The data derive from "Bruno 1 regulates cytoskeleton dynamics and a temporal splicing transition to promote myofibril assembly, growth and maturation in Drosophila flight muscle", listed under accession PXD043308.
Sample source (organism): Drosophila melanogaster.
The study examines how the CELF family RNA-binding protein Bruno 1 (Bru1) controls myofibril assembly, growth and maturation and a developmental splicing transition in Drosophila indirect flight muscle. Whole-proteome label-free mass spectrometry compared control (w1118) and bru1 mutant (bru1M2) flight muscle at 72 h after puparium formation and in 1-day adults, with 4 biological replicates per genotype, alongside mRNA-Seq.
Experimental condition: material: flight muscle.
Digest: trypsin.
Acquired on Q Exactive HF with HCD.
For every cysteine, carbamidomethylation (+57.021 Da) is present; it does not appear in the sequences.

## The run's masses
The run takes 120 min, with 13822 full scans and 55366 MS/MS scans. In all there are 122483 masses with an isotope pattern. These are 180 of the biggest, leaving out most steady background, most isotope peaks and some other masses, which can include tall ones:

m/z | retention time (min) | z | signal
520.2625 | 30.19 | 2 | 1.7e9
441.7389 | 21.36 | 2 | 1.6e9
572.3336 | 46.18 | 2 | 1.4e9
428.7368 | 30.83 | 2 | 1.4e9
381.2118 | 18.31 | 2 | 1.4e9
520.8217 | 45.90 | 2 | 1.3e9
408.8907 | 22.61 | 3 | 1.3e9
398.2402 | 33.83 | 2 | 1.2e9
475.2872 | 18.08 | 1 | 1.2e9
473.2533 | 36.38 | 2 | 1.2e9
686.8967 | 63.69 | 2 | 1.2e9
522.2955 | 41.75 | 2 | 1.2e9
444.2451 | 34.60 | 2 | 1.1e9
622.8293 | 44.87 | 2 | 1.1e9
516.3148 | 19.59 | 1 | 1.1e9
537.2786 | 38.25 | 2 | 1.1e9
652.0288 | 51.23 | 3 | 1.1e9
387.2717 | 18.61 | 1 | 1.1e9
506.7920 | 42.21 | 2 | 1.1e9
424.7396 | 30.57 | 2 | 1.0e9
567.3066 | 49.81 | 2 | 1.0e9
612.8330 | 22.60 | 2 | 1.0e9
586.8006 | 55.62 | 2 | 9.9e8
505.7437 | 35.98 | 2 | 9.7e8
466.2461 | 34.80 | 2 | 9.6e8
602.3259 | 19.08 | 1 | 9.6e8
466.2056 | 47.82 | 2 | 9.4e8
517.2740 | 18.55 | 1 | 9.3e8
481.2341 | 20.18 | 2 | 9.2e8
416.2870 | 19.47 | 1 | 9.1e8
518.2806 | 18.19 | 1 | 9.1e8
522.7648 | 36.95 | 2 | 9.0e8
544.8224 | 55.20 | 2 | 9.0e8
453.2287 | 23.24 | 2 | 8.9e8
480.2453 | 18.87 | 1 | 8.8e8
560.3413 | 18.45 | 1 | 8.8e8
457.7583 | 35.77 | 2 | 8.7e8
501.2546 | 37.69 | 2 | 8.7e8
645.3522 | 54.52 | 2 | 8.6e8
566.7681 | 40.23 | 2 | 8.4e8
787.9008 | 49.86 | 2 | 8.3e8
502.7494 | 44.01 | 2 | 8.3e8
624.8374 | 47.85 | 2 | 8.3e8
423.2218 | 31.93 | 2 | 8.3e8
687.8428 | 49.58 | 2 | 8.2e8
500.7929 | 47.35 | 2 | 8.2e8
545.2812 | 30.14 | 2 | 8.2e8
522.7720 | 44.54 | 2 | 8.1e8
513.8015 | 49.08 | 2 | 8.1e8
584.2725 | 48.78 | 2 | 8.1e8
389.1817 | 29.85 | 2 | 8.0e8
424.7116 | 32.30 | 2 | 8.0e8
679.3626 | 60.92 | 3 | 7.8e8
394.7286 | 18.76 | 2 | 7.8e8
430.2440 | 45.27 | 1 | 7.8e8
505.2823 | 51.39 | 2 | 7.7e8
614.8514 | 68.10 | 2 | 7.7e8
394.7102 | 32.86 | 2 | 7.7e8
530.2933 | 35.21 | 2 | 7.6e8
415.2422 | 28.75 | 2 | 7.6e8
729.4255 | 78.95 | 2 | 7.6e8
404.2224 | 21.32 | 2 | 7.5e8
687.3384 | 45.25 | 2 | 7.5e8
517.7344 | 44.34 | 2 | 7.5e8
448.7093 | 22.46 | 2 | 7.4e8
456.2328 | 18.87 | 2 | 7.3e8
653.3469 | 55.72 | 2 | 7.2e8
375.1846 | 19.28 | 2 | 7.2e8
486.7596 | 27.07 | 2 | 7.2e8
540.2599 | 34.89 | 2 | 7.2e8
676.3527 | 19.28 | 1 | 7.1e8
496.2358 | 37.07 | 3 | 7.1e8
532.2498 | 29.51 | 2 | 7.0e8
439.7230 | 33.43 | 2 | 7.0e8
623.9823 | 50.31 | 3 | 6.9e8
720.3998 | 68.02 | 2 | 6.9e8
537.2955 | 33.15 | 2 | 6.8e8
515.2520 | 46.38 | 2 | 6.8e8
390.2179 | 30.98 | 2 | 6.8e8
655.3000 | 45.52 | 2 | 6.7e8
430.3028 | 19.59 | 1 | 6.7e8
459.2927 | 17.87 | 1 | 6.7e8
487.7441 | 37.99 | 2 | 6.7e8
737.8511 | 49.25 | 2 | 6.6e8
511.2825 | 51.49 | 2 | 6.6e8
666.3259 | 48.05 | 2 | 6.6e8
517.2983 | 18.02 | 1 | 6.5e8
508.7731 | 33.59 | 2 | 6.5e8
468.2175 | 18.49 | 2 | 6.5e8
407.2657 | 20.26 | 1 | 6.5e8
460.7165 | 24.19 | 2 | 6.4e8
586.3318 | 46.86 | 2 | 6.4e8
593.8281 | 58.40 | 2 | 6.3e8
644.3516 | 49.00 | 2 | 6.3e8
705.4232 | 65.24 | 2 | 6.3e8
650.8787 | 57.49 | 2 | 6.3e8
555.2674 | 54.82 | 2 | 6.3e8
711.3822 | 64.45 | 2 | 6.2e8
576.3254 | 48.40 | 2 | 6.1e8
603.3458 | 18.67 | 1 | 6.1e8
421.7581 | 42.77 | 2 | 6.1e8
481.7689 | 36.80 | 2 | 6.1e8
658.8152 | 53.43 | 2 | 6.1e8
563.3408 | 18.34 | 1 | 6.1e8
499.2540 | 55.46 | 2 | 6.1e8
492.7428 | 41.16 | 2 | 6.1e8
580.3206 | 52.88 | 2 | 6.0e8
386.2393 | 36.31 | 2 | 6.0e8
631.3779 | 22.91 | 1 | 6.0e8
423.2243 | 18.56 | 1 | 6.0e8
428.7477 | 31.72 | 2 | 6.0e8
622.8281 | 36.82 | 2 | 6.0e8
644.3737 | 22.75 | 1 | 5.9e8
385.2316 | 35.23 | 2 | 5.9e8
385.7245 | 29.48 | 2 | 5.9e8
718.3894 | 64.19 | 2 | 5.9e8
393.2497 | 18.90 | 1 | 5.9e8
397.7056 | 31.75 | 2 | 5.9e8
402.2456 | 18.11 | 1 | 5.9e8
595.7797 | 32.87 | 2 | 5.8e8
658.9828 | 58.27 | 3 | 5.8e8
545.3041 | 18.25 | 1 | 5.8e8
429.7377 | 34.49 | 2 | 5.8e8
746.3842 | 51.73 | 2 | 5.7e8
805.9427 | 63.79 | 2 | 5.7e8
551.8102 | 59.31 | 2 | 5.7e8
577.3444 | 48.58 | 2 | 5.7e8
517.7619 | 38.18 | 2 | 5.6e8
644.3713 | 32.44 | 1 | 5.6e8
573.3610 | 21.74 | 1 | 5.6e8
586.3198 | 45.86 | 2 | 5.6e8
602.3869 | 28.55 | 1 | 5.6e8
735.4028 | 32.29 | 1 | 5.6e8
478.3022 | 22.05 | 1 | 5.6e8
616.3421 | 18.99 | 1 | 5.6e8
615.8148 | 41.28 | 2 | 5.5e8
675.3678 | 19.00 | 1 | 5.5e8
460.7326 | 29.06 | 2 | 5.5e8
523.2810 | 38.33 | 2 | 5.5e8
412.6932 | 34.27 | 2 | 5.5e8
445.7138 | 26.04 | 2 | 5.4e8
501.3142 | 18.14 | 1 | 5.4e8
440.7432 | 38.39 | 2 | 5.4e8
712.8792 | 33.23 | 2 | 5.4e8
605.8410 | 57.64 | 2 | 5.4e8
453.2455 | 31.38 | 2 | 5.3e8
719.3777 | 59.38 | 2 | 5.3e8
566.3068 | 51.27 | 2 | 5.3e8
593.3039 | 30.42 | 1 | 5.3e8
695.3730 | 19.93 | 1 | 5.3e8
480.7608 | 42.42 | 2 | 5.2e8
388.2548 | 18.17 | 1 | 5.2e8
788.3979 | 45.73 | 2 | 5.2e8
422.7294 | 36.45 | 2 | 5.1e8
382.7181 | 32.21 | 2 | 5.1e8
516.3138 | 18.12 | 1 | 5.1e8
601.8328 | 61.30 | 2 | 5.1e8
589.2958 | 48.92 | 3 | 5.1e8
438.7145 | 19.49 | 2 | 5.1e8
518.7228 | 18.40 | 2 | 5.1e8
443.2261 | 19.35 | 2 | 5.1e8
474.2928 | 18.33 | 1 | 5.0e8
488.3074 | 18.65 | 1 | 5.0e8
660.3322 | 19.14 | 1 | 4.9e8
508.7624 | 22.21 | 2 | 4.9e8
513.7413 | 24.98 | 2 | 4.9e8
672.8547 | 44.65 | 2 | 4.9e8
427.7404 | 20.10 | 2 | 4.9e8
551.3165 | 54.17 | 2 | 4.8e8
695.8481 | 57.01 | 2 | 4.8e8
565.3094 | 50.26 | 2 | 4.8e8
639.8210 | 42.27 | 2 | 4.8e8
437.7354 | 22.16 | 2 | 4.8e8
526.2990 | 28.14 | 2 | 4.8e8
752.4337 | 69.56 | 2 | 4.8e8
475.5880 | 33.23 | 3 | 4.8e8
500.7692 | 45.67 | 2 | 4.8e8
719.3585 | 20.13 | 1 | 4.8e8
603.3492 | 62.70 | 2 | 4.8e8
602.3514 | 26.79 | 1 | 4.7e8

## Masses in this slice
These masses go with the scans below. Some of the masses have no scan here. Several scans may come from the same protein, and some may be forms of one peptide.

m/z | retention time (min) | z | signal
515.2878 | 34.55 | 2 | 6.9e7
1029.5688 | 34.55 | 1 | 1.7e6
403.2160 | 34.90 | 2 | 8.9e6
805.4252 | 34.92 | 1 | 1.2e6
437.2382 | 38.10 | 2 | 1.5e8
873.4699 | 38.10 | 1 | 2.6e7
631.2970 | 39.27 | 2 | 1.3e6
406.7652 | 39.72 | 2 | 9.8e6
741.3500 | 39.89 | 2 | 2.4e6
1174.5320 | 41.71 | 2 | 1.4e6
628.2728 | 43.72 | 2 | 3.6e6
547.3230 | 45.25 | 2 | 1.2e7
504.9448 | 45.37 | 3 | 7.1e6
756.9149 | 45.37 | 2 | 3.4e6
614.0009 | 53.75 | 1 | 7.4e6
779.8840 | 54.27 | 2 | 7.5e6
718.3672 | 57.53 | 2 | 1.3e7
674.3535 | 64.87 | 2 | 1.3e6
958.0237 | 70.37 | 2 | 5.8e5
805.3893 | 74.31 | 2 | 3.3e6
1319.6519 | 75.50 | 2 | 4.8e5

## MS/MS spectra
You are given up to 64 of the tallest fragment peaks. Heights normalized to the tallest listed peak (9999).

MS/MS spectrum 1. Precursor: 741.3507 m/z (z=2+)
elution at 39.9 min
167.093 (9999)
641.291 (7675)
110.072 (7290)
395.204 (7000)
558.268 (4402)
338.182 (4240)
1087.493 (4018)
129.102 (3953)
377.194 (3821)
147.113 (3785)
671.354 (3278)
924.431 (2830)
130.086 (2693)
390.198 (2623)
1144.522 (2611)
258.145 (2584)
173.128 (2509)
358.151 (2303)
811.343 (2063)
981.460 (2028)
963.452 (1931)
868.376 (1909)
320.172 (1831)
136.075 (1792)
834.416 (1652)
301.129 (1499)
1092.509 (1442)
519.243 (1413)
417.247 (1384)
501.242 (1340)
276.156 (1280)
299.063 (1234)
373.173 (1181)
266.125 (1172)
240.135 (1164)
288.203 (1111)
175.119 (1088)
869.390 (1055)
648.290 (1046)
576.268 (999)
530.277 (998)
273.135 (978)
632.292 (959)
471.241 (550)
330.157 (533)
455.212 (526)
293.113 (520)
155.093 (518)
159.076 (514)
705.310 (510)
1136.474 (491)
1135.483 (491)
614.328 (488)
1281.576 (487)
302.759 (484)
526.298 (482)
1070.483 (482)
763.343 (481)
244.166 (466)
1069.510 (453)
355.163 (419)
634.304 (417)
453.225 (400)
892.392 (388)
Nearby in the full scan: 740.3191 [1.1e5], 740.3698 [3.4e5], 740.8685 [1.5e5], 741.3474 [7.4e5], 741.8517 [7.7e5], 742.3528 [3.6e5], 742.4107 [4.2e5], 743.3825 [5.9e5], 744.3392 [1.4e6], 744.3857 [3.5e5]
Assignments: -
Assignment: unidentified

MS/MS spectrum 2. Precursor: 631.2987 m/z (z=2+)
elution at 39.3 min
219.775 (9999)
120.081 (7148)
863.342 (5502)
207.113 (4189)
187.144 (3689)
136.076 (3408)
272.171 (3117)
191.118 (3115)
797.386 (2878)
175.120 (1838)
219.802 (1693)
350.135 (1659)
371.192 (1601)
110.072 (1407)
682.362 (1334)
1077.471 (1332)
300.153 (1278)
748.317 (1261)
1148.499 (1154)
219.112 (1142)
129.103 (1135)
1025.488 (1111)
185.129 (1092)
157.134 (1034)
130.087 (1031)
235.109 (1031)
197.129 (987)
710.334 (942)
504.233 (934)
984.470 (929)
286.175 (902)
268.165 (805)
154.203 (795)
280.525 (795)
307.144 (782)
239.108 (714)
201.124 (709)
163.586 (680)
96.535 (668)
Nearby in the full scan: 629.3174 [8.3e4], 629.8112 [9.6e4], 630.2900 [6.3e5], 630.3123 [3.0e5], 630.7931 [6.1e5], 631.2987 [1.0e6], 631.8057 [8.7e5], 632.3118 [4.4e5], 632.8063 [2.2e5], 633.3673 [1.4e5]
Assignments:
m/z 157.134: a2
m/z 175.120: y1
m/z 185.129: b2
m/z 268.165: b3-H2O
m/z 286.175: b3
m/z 504.233: y4
m/z 748.317: y6
m/z 863.342: y7
m/z 1077.471: y9
m/z 1148.499: y10
Assignment: LATLDEDEAER (confidence 99%)
Protein: RE01590p (Dmel\CG13126, Q9VL60)

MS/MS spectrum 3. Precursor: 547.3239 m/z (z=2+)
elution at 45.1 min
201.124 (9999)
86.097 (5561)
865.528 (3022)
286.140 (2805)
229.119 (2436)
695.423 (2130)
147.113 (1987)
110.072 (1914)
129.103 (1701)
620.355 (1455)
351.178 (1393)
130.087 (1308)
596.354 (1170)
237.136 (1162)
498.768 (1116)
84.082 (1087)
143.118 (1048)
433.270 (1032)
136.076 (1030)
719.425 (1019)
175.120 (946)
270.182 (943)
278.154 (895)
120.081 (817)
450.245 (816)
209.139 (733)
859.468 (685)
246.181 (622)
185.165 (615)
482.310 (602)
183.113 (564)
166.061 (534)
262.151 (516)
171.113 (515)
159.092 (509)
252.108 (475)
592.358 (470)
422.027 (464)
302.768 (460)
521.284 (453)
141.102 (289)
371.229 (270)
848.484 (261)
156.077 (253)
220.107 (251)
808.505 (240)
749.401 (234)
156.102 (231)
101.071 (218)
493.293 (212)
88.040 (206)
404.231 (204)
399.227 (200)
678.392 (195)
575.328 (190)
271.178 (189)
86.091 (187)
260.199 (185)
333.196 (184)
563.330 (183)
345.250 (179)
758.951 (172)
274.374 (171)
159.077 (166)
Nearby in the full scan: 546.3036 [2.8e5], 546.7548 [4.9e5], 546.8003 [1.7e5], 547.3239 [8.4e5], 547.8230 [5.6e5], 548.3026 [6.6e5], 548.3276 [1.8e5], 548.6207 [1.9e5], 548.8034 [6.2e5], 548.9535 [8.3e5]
Assignments:
m/z 84.082: Imm-K-NH3
m/z 86.097: Imm-L/I
m/z 88.040: a1
m/z 110.072: Imm-H
m/z 129.103: y1-H2O
m/z 130.087: y1-NH3
m/z 143.118: LG-CO internal
m/z 147.113: y1
m/z 171.113: LG internal
m/z 201.124: a2
m/z 209.139: HV-CO internal
m/z 229.119: b2
m/z 237.136: HV internal
m/z 246.181: y2
m/z 252.108: NH internal
m/z 270.182: GLV internal
m/z 286.140: b3
m/z 345.250: y3
m/z 351.178: VNH internal
m/z 371.229: a4
m/z 399.227: b4
m/z 433.270: y8++
m/z 450.245: VNHV internal
m/z 482.310: y4
m/z 596.354: y5
m/z 678.392: y6-NH3
m/z 695.423: y6
m/z 749.401: b7
m/z 808.505: y7
m/z 865.528: y8
Assignment: DLGLVNHVVK (confidence 99%)
Protein: SD19268p (Dmel\CG8778, A1Z934)

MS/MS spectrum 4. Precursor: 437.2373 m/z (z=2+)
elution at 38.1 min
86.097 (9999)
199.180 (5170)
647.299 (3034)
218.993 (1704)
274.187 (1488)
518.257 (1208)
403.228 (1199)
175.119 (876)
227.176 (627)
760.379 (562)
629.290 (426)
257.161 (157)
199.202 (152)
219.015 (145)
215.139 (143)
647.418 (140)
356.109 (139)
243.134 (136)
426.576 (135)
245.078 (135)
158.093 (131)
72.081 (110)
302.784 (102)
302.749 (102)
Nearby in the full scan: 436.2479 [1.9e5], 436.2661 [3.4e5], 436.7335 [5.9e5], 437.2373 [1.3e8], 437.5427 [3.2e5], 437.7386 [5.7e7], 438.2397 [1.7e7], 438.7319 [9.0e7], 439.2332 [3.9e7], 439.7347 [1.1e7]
Assignments:
m/z 72.081: Imm-V
m/z 86.097: Imm-L/I
m/z 158.093: y1-NH3
m/z 175.119: y1
m/z 199.180: a2
m/z 215.139: LE-CO internal
m/z 227.176: b2
m/z 243.134: LE internal
m/z 245.078: ED internal
m/z 257.161: y2-NH3
m/z 274.187: y2
m/z 403.228: y3
m/z 518.257: y4
m/z 629.290: y5-H2O
m/z 647.299: y5
m/z 760.379: y6
Assignment: LLEDEVR (confidence 99%)
Protein: NADH dehydrogenase [ubiquinone] 1 beta subcomplex subunit 5, mitochondrial (ND-SGDH, Q9VTU2)

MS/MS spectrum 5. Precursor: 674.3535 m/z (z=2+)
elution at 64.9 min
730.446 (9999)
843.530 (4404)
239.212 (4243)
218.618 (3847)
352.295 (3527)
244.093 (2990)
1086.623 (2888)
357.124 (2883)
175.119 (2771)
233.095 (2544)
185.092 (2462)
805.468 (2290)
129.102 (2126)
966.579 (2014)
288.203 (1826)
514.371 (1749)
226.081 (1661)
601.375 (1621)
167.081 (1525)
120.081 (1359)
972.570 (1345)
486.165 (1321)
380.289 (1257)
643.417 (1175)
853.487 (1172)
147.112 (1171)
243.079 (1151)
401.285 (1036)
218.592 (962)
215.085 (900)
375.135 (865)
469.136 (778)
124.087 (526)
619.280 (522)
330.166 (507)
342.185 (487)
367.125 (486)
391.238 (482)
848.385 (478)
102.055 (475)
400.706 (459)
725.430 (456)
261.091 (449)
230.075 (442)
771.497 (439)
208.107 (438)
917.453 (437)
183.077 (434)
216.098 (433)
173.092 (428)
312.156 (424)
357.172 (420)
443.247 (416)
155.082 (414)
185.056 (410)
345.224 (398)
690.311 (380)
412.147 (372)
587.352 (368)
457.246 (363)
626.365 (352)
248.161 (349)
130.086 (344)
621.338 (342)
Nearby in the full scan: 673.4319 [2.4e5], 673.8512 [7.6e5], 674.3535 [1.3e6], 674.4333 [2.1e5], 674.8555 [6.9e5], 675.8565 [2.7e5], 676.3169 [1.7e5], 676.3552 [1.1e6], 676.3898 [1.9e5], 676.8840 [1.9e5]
Assignments:
m/z 102.055: a1
m/z 175.119: y1
m/z 216.098: NE-CO internal
m/z 226.081: NE-H2O internal
m/z 233.095: a2
m/z 243.079: b2-H2O
m/z 244.093: NE internal
m/z 261.091: b2
m/z 288.203: y2
m/z 312.156: EIS-H2O internal
m/z 330.166: EIS internal
m/z 357.124: b3-H2O
m/z 375.135: b3
m/z 401.285: y3
m/z 443.247: ISEL internal
m/z 486.165: b4-H2O
m/z 514.371: y4
m/z 643.417: y5
m/z 730.446: y6
m/z 843.530: y7
m/z 972.570: y8
m/z 1086.623: y9
Assignment: EMNEISELILR selected as M+1 (confidence 99%)
Protein: RE01590p (Dmel\CG13126, Q9VL60)

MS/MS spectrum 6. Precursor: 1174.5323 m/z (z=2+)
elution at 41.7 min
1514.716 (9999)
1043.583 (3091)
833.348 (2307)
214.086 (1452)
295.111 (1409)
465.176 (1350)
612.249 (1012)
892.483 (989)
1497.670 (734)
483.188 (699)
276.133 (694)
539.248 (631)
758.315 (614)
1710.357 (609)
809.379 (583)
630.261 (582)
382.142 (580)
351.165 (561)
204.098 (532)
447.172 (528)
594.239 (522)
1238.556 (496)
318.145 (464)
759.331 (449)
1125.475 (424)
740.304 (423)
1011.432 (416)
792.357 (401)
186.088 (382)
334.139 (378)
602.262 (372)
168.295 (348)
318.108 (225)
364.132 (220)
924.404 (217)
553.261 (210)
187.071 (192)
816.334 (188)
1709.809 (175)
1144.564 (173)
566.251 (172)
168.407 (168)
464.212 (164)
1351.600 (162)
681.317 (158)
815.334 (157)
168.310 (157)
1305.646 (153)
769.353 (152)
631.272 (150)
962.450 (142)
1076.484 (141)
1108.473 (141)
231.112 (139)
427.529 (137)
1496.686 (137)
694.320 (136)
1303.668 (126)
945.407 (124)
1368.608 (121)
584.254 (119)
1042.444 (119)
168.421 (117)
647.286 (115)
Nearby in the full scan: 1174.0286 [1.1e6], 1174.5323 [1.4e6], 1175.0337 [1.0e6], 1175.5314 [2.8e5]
Assignments: -
Assignment: no reliable match

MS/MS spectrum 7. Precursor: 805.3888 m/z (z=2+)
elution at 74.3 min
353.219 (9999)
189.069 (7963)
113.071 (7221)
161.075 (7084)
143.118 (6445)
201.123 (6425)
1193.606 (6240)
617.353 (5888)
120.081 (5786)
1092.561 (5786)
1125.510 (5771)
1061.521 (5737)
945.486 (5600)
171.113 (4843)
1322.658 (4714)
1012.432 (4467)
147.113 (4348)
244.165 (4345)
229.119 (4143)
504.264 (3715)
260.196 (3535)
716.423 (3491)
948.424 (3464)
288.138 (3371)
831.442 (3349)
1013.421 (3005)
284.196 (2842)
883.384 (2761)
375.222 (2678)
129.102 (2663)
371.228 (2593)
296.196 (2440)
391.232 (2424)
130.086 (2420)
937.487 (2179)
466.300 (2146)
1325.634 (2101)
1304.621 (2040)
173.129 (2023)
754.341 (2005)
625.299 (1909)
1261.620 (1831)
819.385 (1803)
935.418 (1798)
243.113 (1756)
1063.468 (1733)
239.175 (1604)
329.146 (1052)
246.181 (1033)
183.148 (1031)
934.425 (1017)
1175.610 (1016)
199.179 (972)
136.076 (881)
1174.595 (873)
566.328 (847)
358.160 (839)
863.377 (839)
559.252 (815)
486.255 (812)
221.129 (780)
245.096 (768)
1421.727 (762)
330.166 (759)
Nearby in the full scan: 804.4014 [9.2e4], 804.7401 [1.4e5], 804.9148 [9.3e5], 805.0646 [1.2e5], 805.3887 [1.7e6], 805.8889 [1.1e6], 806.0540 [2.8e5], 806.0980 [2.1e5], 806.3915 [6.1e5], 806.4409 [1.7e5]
Assignments:
m/z 120.081: Imm-F
m/z 129.102: y1-H2O
m/z 130.086: y1-NH3
m/z 147.113: y1
m/z 161.075: a2
m/z 189.069: b2
m/z 201.123: VE-CO internal
m/z 229.119: VE internal
m/z 260.196: y2
m/z 288.138: b3
m/z 329.146: NDV internal
m/z 330.166: VET internal
m/z 358.160: LED internal
m/z 375.222: y3
m/z 486.255: y4-H2O
m/z 504.264: y4
m/z 617.353: y5
m/z 716.423: y6
m/z 831.442: y7
m/z 945.486: y8
m/z 1092.561: y9
m/z 1175.610: y10-H2O
m/z 1193.606: y10
m/z 1304.621: y11-H2O
m/z 1322.658: y11
m/z 1421.727: y12
Assignment: GMVETFNDVLEDIK (confidence 90%)
Protein: SD19268p (Dmel\CG8778, A1Z934)

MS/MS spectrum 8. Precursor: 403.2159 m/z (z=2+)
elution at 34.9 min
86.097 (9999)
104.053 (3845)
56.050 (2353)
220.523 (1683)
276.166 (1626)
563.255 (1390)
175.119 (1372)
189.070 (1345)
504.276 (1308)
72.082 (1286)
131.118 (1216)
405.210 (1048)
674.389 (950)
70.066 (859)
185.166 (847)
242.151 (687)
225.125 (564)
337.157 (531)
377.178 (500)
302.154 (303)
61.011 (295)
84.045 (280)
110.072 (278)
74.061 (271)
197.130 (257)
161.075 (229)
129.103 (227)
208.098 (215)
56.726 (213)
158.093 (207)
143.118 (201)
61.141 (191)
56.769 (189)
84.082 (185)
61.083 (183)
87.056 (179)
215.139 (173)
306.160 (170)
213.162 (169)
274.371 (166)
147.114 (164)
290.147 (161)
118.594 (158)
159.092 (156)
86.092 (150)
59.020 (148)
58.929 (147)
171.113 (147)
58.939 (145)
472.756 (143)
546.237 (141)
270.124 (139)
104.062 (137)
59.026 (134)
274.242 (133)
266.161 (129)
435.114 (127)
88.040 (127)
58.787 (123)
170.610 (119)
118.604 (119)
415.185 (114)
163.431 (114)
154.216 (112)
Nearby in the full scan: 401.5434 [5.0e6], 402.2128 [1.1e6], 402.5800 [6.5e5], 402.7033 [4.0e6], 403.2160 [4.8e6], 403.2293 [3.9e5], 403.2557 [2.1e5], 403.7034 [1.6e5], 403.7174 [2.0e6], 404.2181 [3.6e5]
Assignments:
m/z 72.082: Imm-V
m/z 74.061: Imm-T
m/z 84.045: Imm-E-H2O
m/z 86.097: Imm-L/I
m/z 104.053: Imm-M
m/z 143.118: GL-CO internal
m/z 158.093: y1-NH3
m/z 161.075: a2
m/z 171.113: GL internal
m/z 175.119: y1
m/z 185.166: LV-CO internal
m/z 189.070: b2
m/z 213.162: LV internal
m/z 276.166: y2
m/z 302.154: b3
m/z 405.210: y3
m/z 504.276: y4
m/z 674.389: y6
Assignment: MGLVETR (confidence 99%)
Protein: SD19268p (Dmel\CG8778, A1Z934)

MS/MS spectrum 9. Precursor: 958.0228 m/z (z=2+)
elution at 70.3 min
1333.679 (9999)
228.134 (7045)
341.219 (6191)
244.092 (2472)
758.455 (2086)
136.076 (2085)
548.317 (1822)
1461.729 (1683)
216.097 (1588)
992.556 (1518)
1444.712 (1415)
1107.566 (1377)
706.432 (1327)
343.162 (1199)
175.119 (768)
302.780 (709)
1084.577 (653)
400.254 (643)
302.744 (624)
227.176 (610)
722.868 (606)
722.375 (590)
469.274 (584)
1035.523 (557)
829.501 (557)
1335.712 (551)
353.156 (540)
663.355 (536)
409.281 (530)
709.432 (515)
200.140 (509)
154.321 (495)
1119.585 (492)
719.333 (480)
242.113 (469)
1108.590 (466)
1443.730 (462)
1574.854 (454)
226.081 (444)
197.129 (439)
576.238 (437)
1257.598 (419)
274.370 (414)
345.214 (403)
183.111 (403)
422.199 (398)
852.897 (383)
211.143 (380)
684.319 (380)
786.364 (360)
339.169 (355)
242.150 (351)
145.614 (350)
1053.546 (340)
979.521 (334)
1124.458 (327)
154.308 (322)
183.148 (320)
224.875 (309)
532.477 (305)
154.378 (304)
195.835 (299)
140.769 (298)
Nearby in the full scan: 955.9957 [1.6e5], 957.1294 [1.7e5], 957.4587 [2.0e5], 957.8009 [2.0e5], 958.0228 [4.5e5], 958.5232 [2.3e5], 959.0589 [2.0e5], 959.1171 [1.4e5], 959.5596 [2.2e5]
Assignments:
m/z 136.076: Imm-Y
m/z 175.119: y1
m/z 183.148: PI-CO internal
m/z 200.140: a2
m/z 211.143: PI internal
m/z 227.176: LI internal
m/z 228.134: b2
m/z 242.150: IQ internal
m/z 341.219: b3
m/z 469.274: NLIQ internal
m/z 548.317: y4
m/z 758.455: y6
m/z 829.501: y7
m/z 992.556: y8
m/z 1333.679: y11
m/z 1443.730: y12-H2O
m/z 1444.712: y12-NH3
m/z 1461.729: y12
Assignment: LNLIQPEDYAPIPIYR (confidence 99%)
Protein: 2-oxoisovalerate dehydrogenase subunit alpha (Bckdha, Q9VHB8)

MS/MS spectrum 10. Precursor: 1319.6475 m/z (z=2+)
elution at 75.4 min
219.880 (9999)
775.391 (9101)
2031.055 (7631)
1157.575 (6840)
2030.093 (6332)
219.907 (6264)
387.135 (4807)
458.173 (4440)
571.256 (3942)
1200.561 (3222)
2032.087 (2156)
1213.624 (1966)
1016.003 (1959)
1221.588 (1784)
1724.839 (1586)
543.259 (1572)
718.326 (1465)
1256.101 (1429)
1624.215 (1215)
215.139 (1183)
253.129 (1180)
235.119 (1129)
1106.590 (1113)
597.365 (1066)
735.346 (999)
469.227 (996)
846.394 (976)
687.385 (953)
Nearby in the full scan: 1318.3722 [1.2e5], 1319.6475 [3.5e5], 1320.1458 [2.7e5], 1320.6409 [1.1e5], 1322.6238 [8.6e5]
Assignments: -
Assignment: none found

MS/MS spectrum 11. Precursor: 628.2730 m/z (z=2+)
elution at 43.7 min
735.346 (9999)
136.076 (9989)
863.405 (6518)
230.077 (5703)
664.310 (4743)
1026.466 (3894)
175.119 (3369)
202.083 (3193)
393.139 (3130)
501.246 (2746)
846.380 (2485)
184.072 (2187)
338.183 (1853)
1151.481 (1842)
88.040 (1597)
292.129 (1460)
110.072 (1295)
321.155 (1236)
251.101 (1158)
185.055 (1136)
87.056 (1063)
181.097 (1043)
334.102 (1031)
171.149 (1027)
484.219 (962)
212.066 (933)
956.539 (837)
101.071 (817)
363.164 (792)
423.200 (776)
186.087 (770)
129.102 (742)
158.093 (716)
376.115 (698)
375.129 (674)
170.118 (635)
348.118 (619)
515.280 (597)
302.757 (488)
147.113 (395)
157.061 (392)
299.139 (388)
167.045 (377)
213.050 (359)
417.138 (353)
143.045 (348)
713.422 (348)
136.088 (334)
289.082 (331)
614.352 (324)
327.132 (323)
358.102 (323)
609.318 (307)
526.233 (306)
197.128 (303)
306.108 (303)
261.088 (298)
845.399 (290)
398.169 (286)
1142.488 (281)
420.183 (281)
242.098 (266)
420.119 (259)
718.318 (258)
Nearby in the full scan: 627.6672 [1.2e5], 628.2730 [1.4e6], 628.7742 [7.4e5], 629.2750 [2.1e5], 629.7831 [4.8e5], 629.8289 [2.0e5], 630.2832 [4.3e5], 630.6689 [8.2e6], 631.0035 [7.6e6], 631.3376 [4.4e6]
Assignments:
m/z 87.056: a1
m/z 88.040: Imm-D
m/z 101.071: Imm-Q
m/z 136.076: Imm-Y
m/z 158.093: y1-NH3
m/z 175.119: y1
m/z 202.083: a2
m/z 212.066: b2-H2O
m/z 213.050: b2-NH3
m/z 230.077: b2
m/z 292.129: YQ internal
m/z 299.139: YY-CO internal
m/z 321.155: y2-NH3
m/z 327.132: YY internal
m/z 338.183: y2
m/z 363.164: YQA internal
m/z 375.129: b3-H2O
m/z 376.115: b3-NH3
m/z 393.139: b3
m/z 398.169: AYY internal
m/z 484.219: y3-NH3
m/z 501.246: y3
m/z 526.233: YQAY internal
m/z 664.310: y4
m/z 718.318: y5-NH3
m/z 735.346: y5
m/z 846.380: y6-NH3
m/z 863.405: y6
m/z 1026.466: y7
Assignment: NDYQAYYYR (confidence 99%)
Protein: NADH dehydrogenase [ubiquinone] 1 beta subcomplex subunit 5, mitochondrial (ND-SGDH, Q9VTU2)

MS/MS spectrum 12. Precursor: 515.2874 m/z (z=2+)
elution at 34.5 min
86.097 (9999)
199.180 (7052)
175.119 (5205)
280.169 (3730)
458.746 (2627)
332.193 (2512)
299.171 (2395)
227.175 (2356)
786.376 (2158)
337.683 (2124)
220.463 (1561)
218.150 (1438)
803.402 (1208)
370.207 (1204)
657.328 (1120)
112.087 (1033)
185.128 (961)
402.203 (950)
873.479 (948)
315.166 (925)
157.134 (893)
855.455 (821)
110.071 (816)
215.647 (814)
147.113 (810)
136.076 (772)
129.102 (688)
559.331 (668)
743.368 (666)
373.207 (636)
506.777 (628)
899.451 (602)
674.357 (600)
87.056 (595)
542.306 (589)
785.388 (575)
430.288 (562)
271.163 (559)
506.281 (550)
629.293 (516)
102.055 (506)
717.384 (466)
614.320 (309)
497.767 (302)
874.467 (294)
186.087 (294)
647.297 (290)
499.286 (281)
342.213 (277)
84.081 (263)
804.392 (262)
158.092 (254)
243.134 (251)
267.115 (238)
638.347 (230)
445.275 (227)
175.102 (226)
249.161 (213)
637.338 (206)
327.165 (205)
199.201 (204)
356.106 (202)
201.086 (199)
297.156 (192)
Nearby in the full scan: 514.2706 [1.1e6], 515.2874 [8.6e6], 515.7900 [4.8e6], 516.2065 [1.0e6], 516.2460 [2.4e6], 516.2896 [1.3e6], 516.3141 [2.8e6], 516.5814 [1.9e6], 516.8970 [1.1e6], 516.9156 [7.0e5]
Compared with scan 4, the neutral mass is about 156.10 Da heavier. Shared peaks include scan 4's b2 and y1. Shifted by that mass: that scan's y2 to 430.288 (y3 here), y3 to 559.331 (y4 here), y4 to 674.357 (y5 here), y5 to 803.402 (y6 here).
Assignments:
m/z 86.097: Imm-L/I
m/z 102.055: Imm-E
m/z 112.087: Imm-R-NH3
m/z 158.092: y1-NH3
m/z 175.119: y1
m/z 199.180: a2
m/z 227.175: b2
m/z 243.134: LE internal
m/z 271.163: y4-H2O++
m/z 280.169: y4++
m/z 337.683: y5++
m/z 402.203: y6++
m/z 430.288: y3
m/z 458.746: y7++
m/z 506.281: parent-H2O++
m/z 506.777: parent-NH3++
m/z 542.306: y4-NH3
m/z 559.331: y4
m/z 657.328: y5-NH3
m/z 674.357: y5
m/z 785.388: y6-H2O
m/z 786.376: y6-NH3
m/z 803.402: y6
m/z 855.455: b7
m/z 899.451: y7-NH3
Assignment: LLEDEVRR (confidence 99%)
Protein: NADH dehydrogenase [ubiquinone] 1 beta subcomplex subunit 5, mitochondrial (ND-SGDH, Q9VTU2)

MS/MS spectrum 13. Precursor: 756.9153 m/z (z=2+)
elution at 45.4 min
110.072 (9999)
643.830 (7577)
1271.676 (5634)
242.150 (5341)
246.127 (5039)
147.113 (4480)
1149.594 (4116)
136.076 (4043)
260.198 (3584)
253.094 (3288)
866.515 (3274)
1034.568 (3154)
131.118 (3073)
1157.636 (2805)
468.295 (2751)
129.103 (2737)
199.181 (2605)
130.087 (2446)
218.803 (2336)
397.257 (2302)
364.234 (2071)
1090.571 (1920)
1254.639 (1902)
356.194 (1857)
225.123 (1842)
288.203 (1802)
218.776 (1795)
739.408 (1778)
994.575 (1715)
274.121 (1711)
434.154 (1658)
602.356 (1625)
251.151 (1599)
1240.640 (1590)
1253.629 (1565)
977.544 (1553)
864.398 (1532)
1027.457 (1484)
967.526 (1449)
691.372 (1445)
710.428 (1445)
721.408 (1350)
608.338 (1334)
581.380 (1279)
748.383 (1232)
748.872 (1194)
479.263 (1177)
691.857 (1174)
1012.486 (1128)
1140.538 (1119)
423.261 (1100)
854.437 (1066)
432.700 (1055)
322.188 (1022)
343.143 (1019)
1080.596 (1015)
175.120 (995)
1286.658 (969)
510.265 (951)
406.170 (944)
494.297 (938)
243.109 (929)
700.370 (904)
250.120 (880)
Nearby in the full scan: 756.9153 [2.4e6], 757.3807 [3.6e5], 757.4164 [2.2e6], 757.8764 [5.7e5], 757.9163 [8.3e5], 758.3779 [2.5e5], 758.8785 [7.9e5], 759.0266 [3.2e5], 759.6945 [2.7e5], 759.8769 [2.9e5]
Assignments:
m/z 110.072: Imm-H
m/z 129.103: y1-H2O
m/z 130.087: y1-NH3
m/z 136.076: Imm-Y
m/z 147.113: y1
m/z 199.181: a2
m/z 242.150: QL internal
m/z 251.151: IH internal
m/z 253.094: HD internal
m/z 260.198: y2
m/z 356.194: QLN internal
m/z 364.234: b3
m/z 423.261: y3
m/z 479.263: b4
m/z 494.297: y4
m/z 510.265: b9++
m/z 608.338: y5
m/z 643.830: y11++
m/z 691.372: y12-H2O++
m/z 691.857: y12-NH3++
m/z 700.370: y12++
m/z 977.544: y8
m/z 1034.568: y9
m/z 1090.571: b10
m/z 1149.594: y10
m/z 1253.629: b11
m/z 1254.639: b11 M+1
m/z 1286.658: y11
Assignment: LIHDGQQLNAYIK (confidence 99%)
Protein: RE01590p (Dmel\CG13126, Q9VL60)

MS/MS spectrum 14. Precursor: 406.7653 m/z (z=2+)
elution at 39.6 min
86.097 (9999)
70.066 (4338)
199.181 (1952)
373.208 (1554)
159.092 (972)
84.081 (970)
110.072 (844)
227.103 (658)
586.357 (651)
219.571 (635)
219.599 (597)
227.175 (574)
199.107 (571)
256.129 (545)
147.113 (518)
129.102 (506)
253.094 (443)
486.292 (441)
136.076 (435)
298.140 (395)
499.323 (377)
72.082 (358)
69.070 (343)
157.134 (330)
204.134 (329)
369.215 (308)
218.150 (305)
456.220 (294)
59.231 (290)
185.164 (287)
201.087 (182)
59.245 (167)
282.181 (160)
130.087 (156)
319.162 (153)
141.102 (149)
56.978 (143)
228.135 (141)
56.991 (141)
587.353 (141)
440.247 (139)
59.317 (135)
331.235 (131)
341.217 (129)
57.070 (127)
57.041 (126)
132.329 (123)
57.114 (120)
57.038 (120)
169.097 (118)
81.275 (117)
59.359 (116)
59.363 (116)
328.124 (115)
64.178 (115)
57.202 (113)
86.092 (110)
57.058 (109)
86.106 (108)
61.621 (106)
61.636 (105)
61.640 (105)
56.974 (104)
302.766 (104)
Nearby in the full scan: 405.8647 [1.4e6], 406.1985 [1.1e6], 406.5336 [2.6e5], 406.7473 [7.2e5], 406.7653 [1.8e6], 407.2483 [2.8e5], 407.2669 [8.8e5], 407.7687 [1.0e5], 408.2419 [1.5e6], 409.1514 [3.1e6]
Assignments:
m/z 70.066: Imm-P
m/z 84.081: Imm-K-NH3
m/z 86.097: Imm-L/I
m/z 129.102: y1-H2O
m/z 130.087: y1-NH3
m/z 141.102: PA-CO internal
m/z 147.113: y1
m/z 169.097: PA internal
m/z 199.181: a2
m/z 218.150: y2
m/z 227.175: b2
m/z 256.129: SPA internal
m/z 282.181: PAL internal
m/z 331.235: y3
m/z 341.217: y7-H2O++
m/z 369.215: LSPA internal
m/z 499.323: y5
m/z 586.357: y6
Assignment: ILSPALAK (confidence 95%)
Protein: SD19268p (Dmel\CG8778, A1Z934)

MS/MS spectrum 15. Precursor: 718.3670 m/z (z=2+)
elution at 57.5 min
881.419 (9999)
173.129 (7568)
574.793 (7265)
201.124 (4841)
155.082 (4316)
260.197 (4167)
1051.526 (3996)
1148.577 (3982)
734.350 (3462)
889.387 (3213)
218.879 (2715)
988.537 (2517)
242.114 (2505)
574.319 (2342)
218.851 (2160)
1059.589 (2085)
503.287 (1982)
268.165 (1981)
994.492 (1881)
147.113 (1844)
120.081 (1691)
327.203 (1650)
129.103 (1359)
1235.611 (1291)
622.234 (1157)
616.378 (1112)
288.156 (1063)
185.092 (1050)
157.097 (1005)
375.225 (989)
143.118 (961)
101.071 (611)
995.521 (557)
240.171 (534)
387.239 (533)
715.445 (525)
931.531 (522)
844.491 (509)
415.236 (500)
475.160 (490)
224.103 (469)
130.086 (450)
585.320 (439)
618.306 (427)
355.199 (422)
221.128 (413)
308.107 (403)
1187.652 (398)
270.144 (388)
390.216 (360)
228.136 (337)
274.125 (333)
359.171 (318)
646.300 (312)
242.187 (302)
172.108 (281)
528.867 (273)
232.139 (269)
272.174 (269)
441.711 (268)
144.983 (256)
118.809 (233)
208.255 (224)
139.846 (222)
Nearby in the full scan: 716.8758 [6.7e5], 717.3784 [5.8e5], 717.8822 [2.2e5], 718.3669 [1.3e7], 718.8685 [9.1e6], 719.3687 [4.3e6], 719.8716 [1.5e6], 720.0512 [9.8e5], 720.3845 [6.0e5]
Assignments:
m/z 120.081: Imm-F
m/z 129.103: y1-H2O
m/z 130.086: y1-NH3
m/z 147.113: y1
m/z 155.082: PG internal
m/z 157.097: SP-CO internal
m/z 173.129: a2
m/z 185.092: SP internal
m/z 201.124: b2
m/z 224.103: SPG-H2O internal
m/z 242.114: SPG internal
m/z 242.187: y2-H2O
m/z 260.197: y2
m/z 268.165: PGI internal
m/z 270.144: b3-H2O
m/z 288.156: b3
m/z 308.107: FC internal
m/z 355.199: LSPG internal
m/z 375.225: y3
m/z 415.236: PGIF internal
m/z 503.287: y5
m/z 574.319: y6
m/z 574.793: y11++
m/z 618.306: y12++
m/z 646.300: PGIFCA internal
m/z 734.350: y7
m/z 881.419: y8
m/z 1051.526: y10
m/z 1148.577: y11
m/z 1235.611: y12
Assignment: SLSPGIFCAGADLK (confidence 99%)
Protein: SD19268p (Dmel\CG8778, A1Z934)

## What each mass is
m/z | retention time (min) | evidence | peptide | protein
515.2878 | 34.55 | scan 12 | LLEDEVRR | ND-SGDH
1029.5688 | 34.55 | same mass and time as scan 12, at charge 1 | LLEDEVRR | ND-SGDH
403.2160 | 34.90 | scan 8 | MGLVETR | SD19268p (A1Z934)
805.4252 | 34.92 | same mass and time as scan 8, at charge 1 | MGLVETR | SD19268p (A1Z934)
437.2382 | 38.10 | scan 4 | LLEDEVR | ND-SGDH
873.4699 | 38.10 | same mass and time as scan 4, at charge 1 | LLEDEVR | ND-SGDH
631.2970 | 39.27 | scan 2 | LATLDEDEAER | RE01590p (Q9VL60)
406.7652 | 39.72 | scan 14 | ILSPALAK | SD19268p (A1Z934)
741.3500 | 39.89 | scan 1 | unknown | -
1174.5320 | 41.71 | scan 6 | unknown | -
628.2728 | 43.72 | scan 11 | NDYQAYYYR | ND-SGDH
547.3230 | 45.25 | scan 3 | DLGLVNHVVK | SD19268p (A1Z934)
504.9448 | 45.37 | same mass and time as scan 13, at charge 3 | LIHDGQQLNAYIK | RE01590p (Q9VL60)
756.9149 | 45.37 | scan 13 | LIHDGQQLNAYIK | RE01590p (Q9VL60)
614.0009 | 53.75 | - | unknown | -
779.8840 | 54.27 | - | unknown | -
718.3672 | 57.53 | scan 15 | SLSPGIFCAGADLK | SD19268p (A1Z934)
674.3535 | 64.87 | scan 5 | EMNEISELILR selected as M+1 | RE01590p (Q9VL60)
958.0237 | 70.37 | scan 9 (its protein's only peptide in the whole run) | LNLIQPEDYAPIPIYR | Bckdha (rests on one peptide)
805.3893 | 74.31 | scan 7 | GMVETFNDVLEDIK | SD19268p (A1Z934)
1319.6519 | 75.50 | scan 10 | unknown | -

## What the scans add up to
- Scans 2, 5 and 13: 3 peptides of RE01590p (Dmel\CG13126, Q9VL60). These scans cover residues 76-88, 119-129 and 226-236 of its 463 residues.
- Scans 3, 7, 8, 14 and 15: 5 peptides of SD19268p (Dmel\CG8778, A1Z934). These scans cover residues 66-79, 91-104, 165-171, 187-194 and 210-219 of its 299 residues.
- Scans 4, 11 and 12: 3 peptides of NADH dehydrogenase [ubiquinone] 1 beta subcomplex subunit 5, mitochondrial (ND-SGDH, Q9VTU2). These scans cover residues 142-149 and 155-163 of its 186 residues.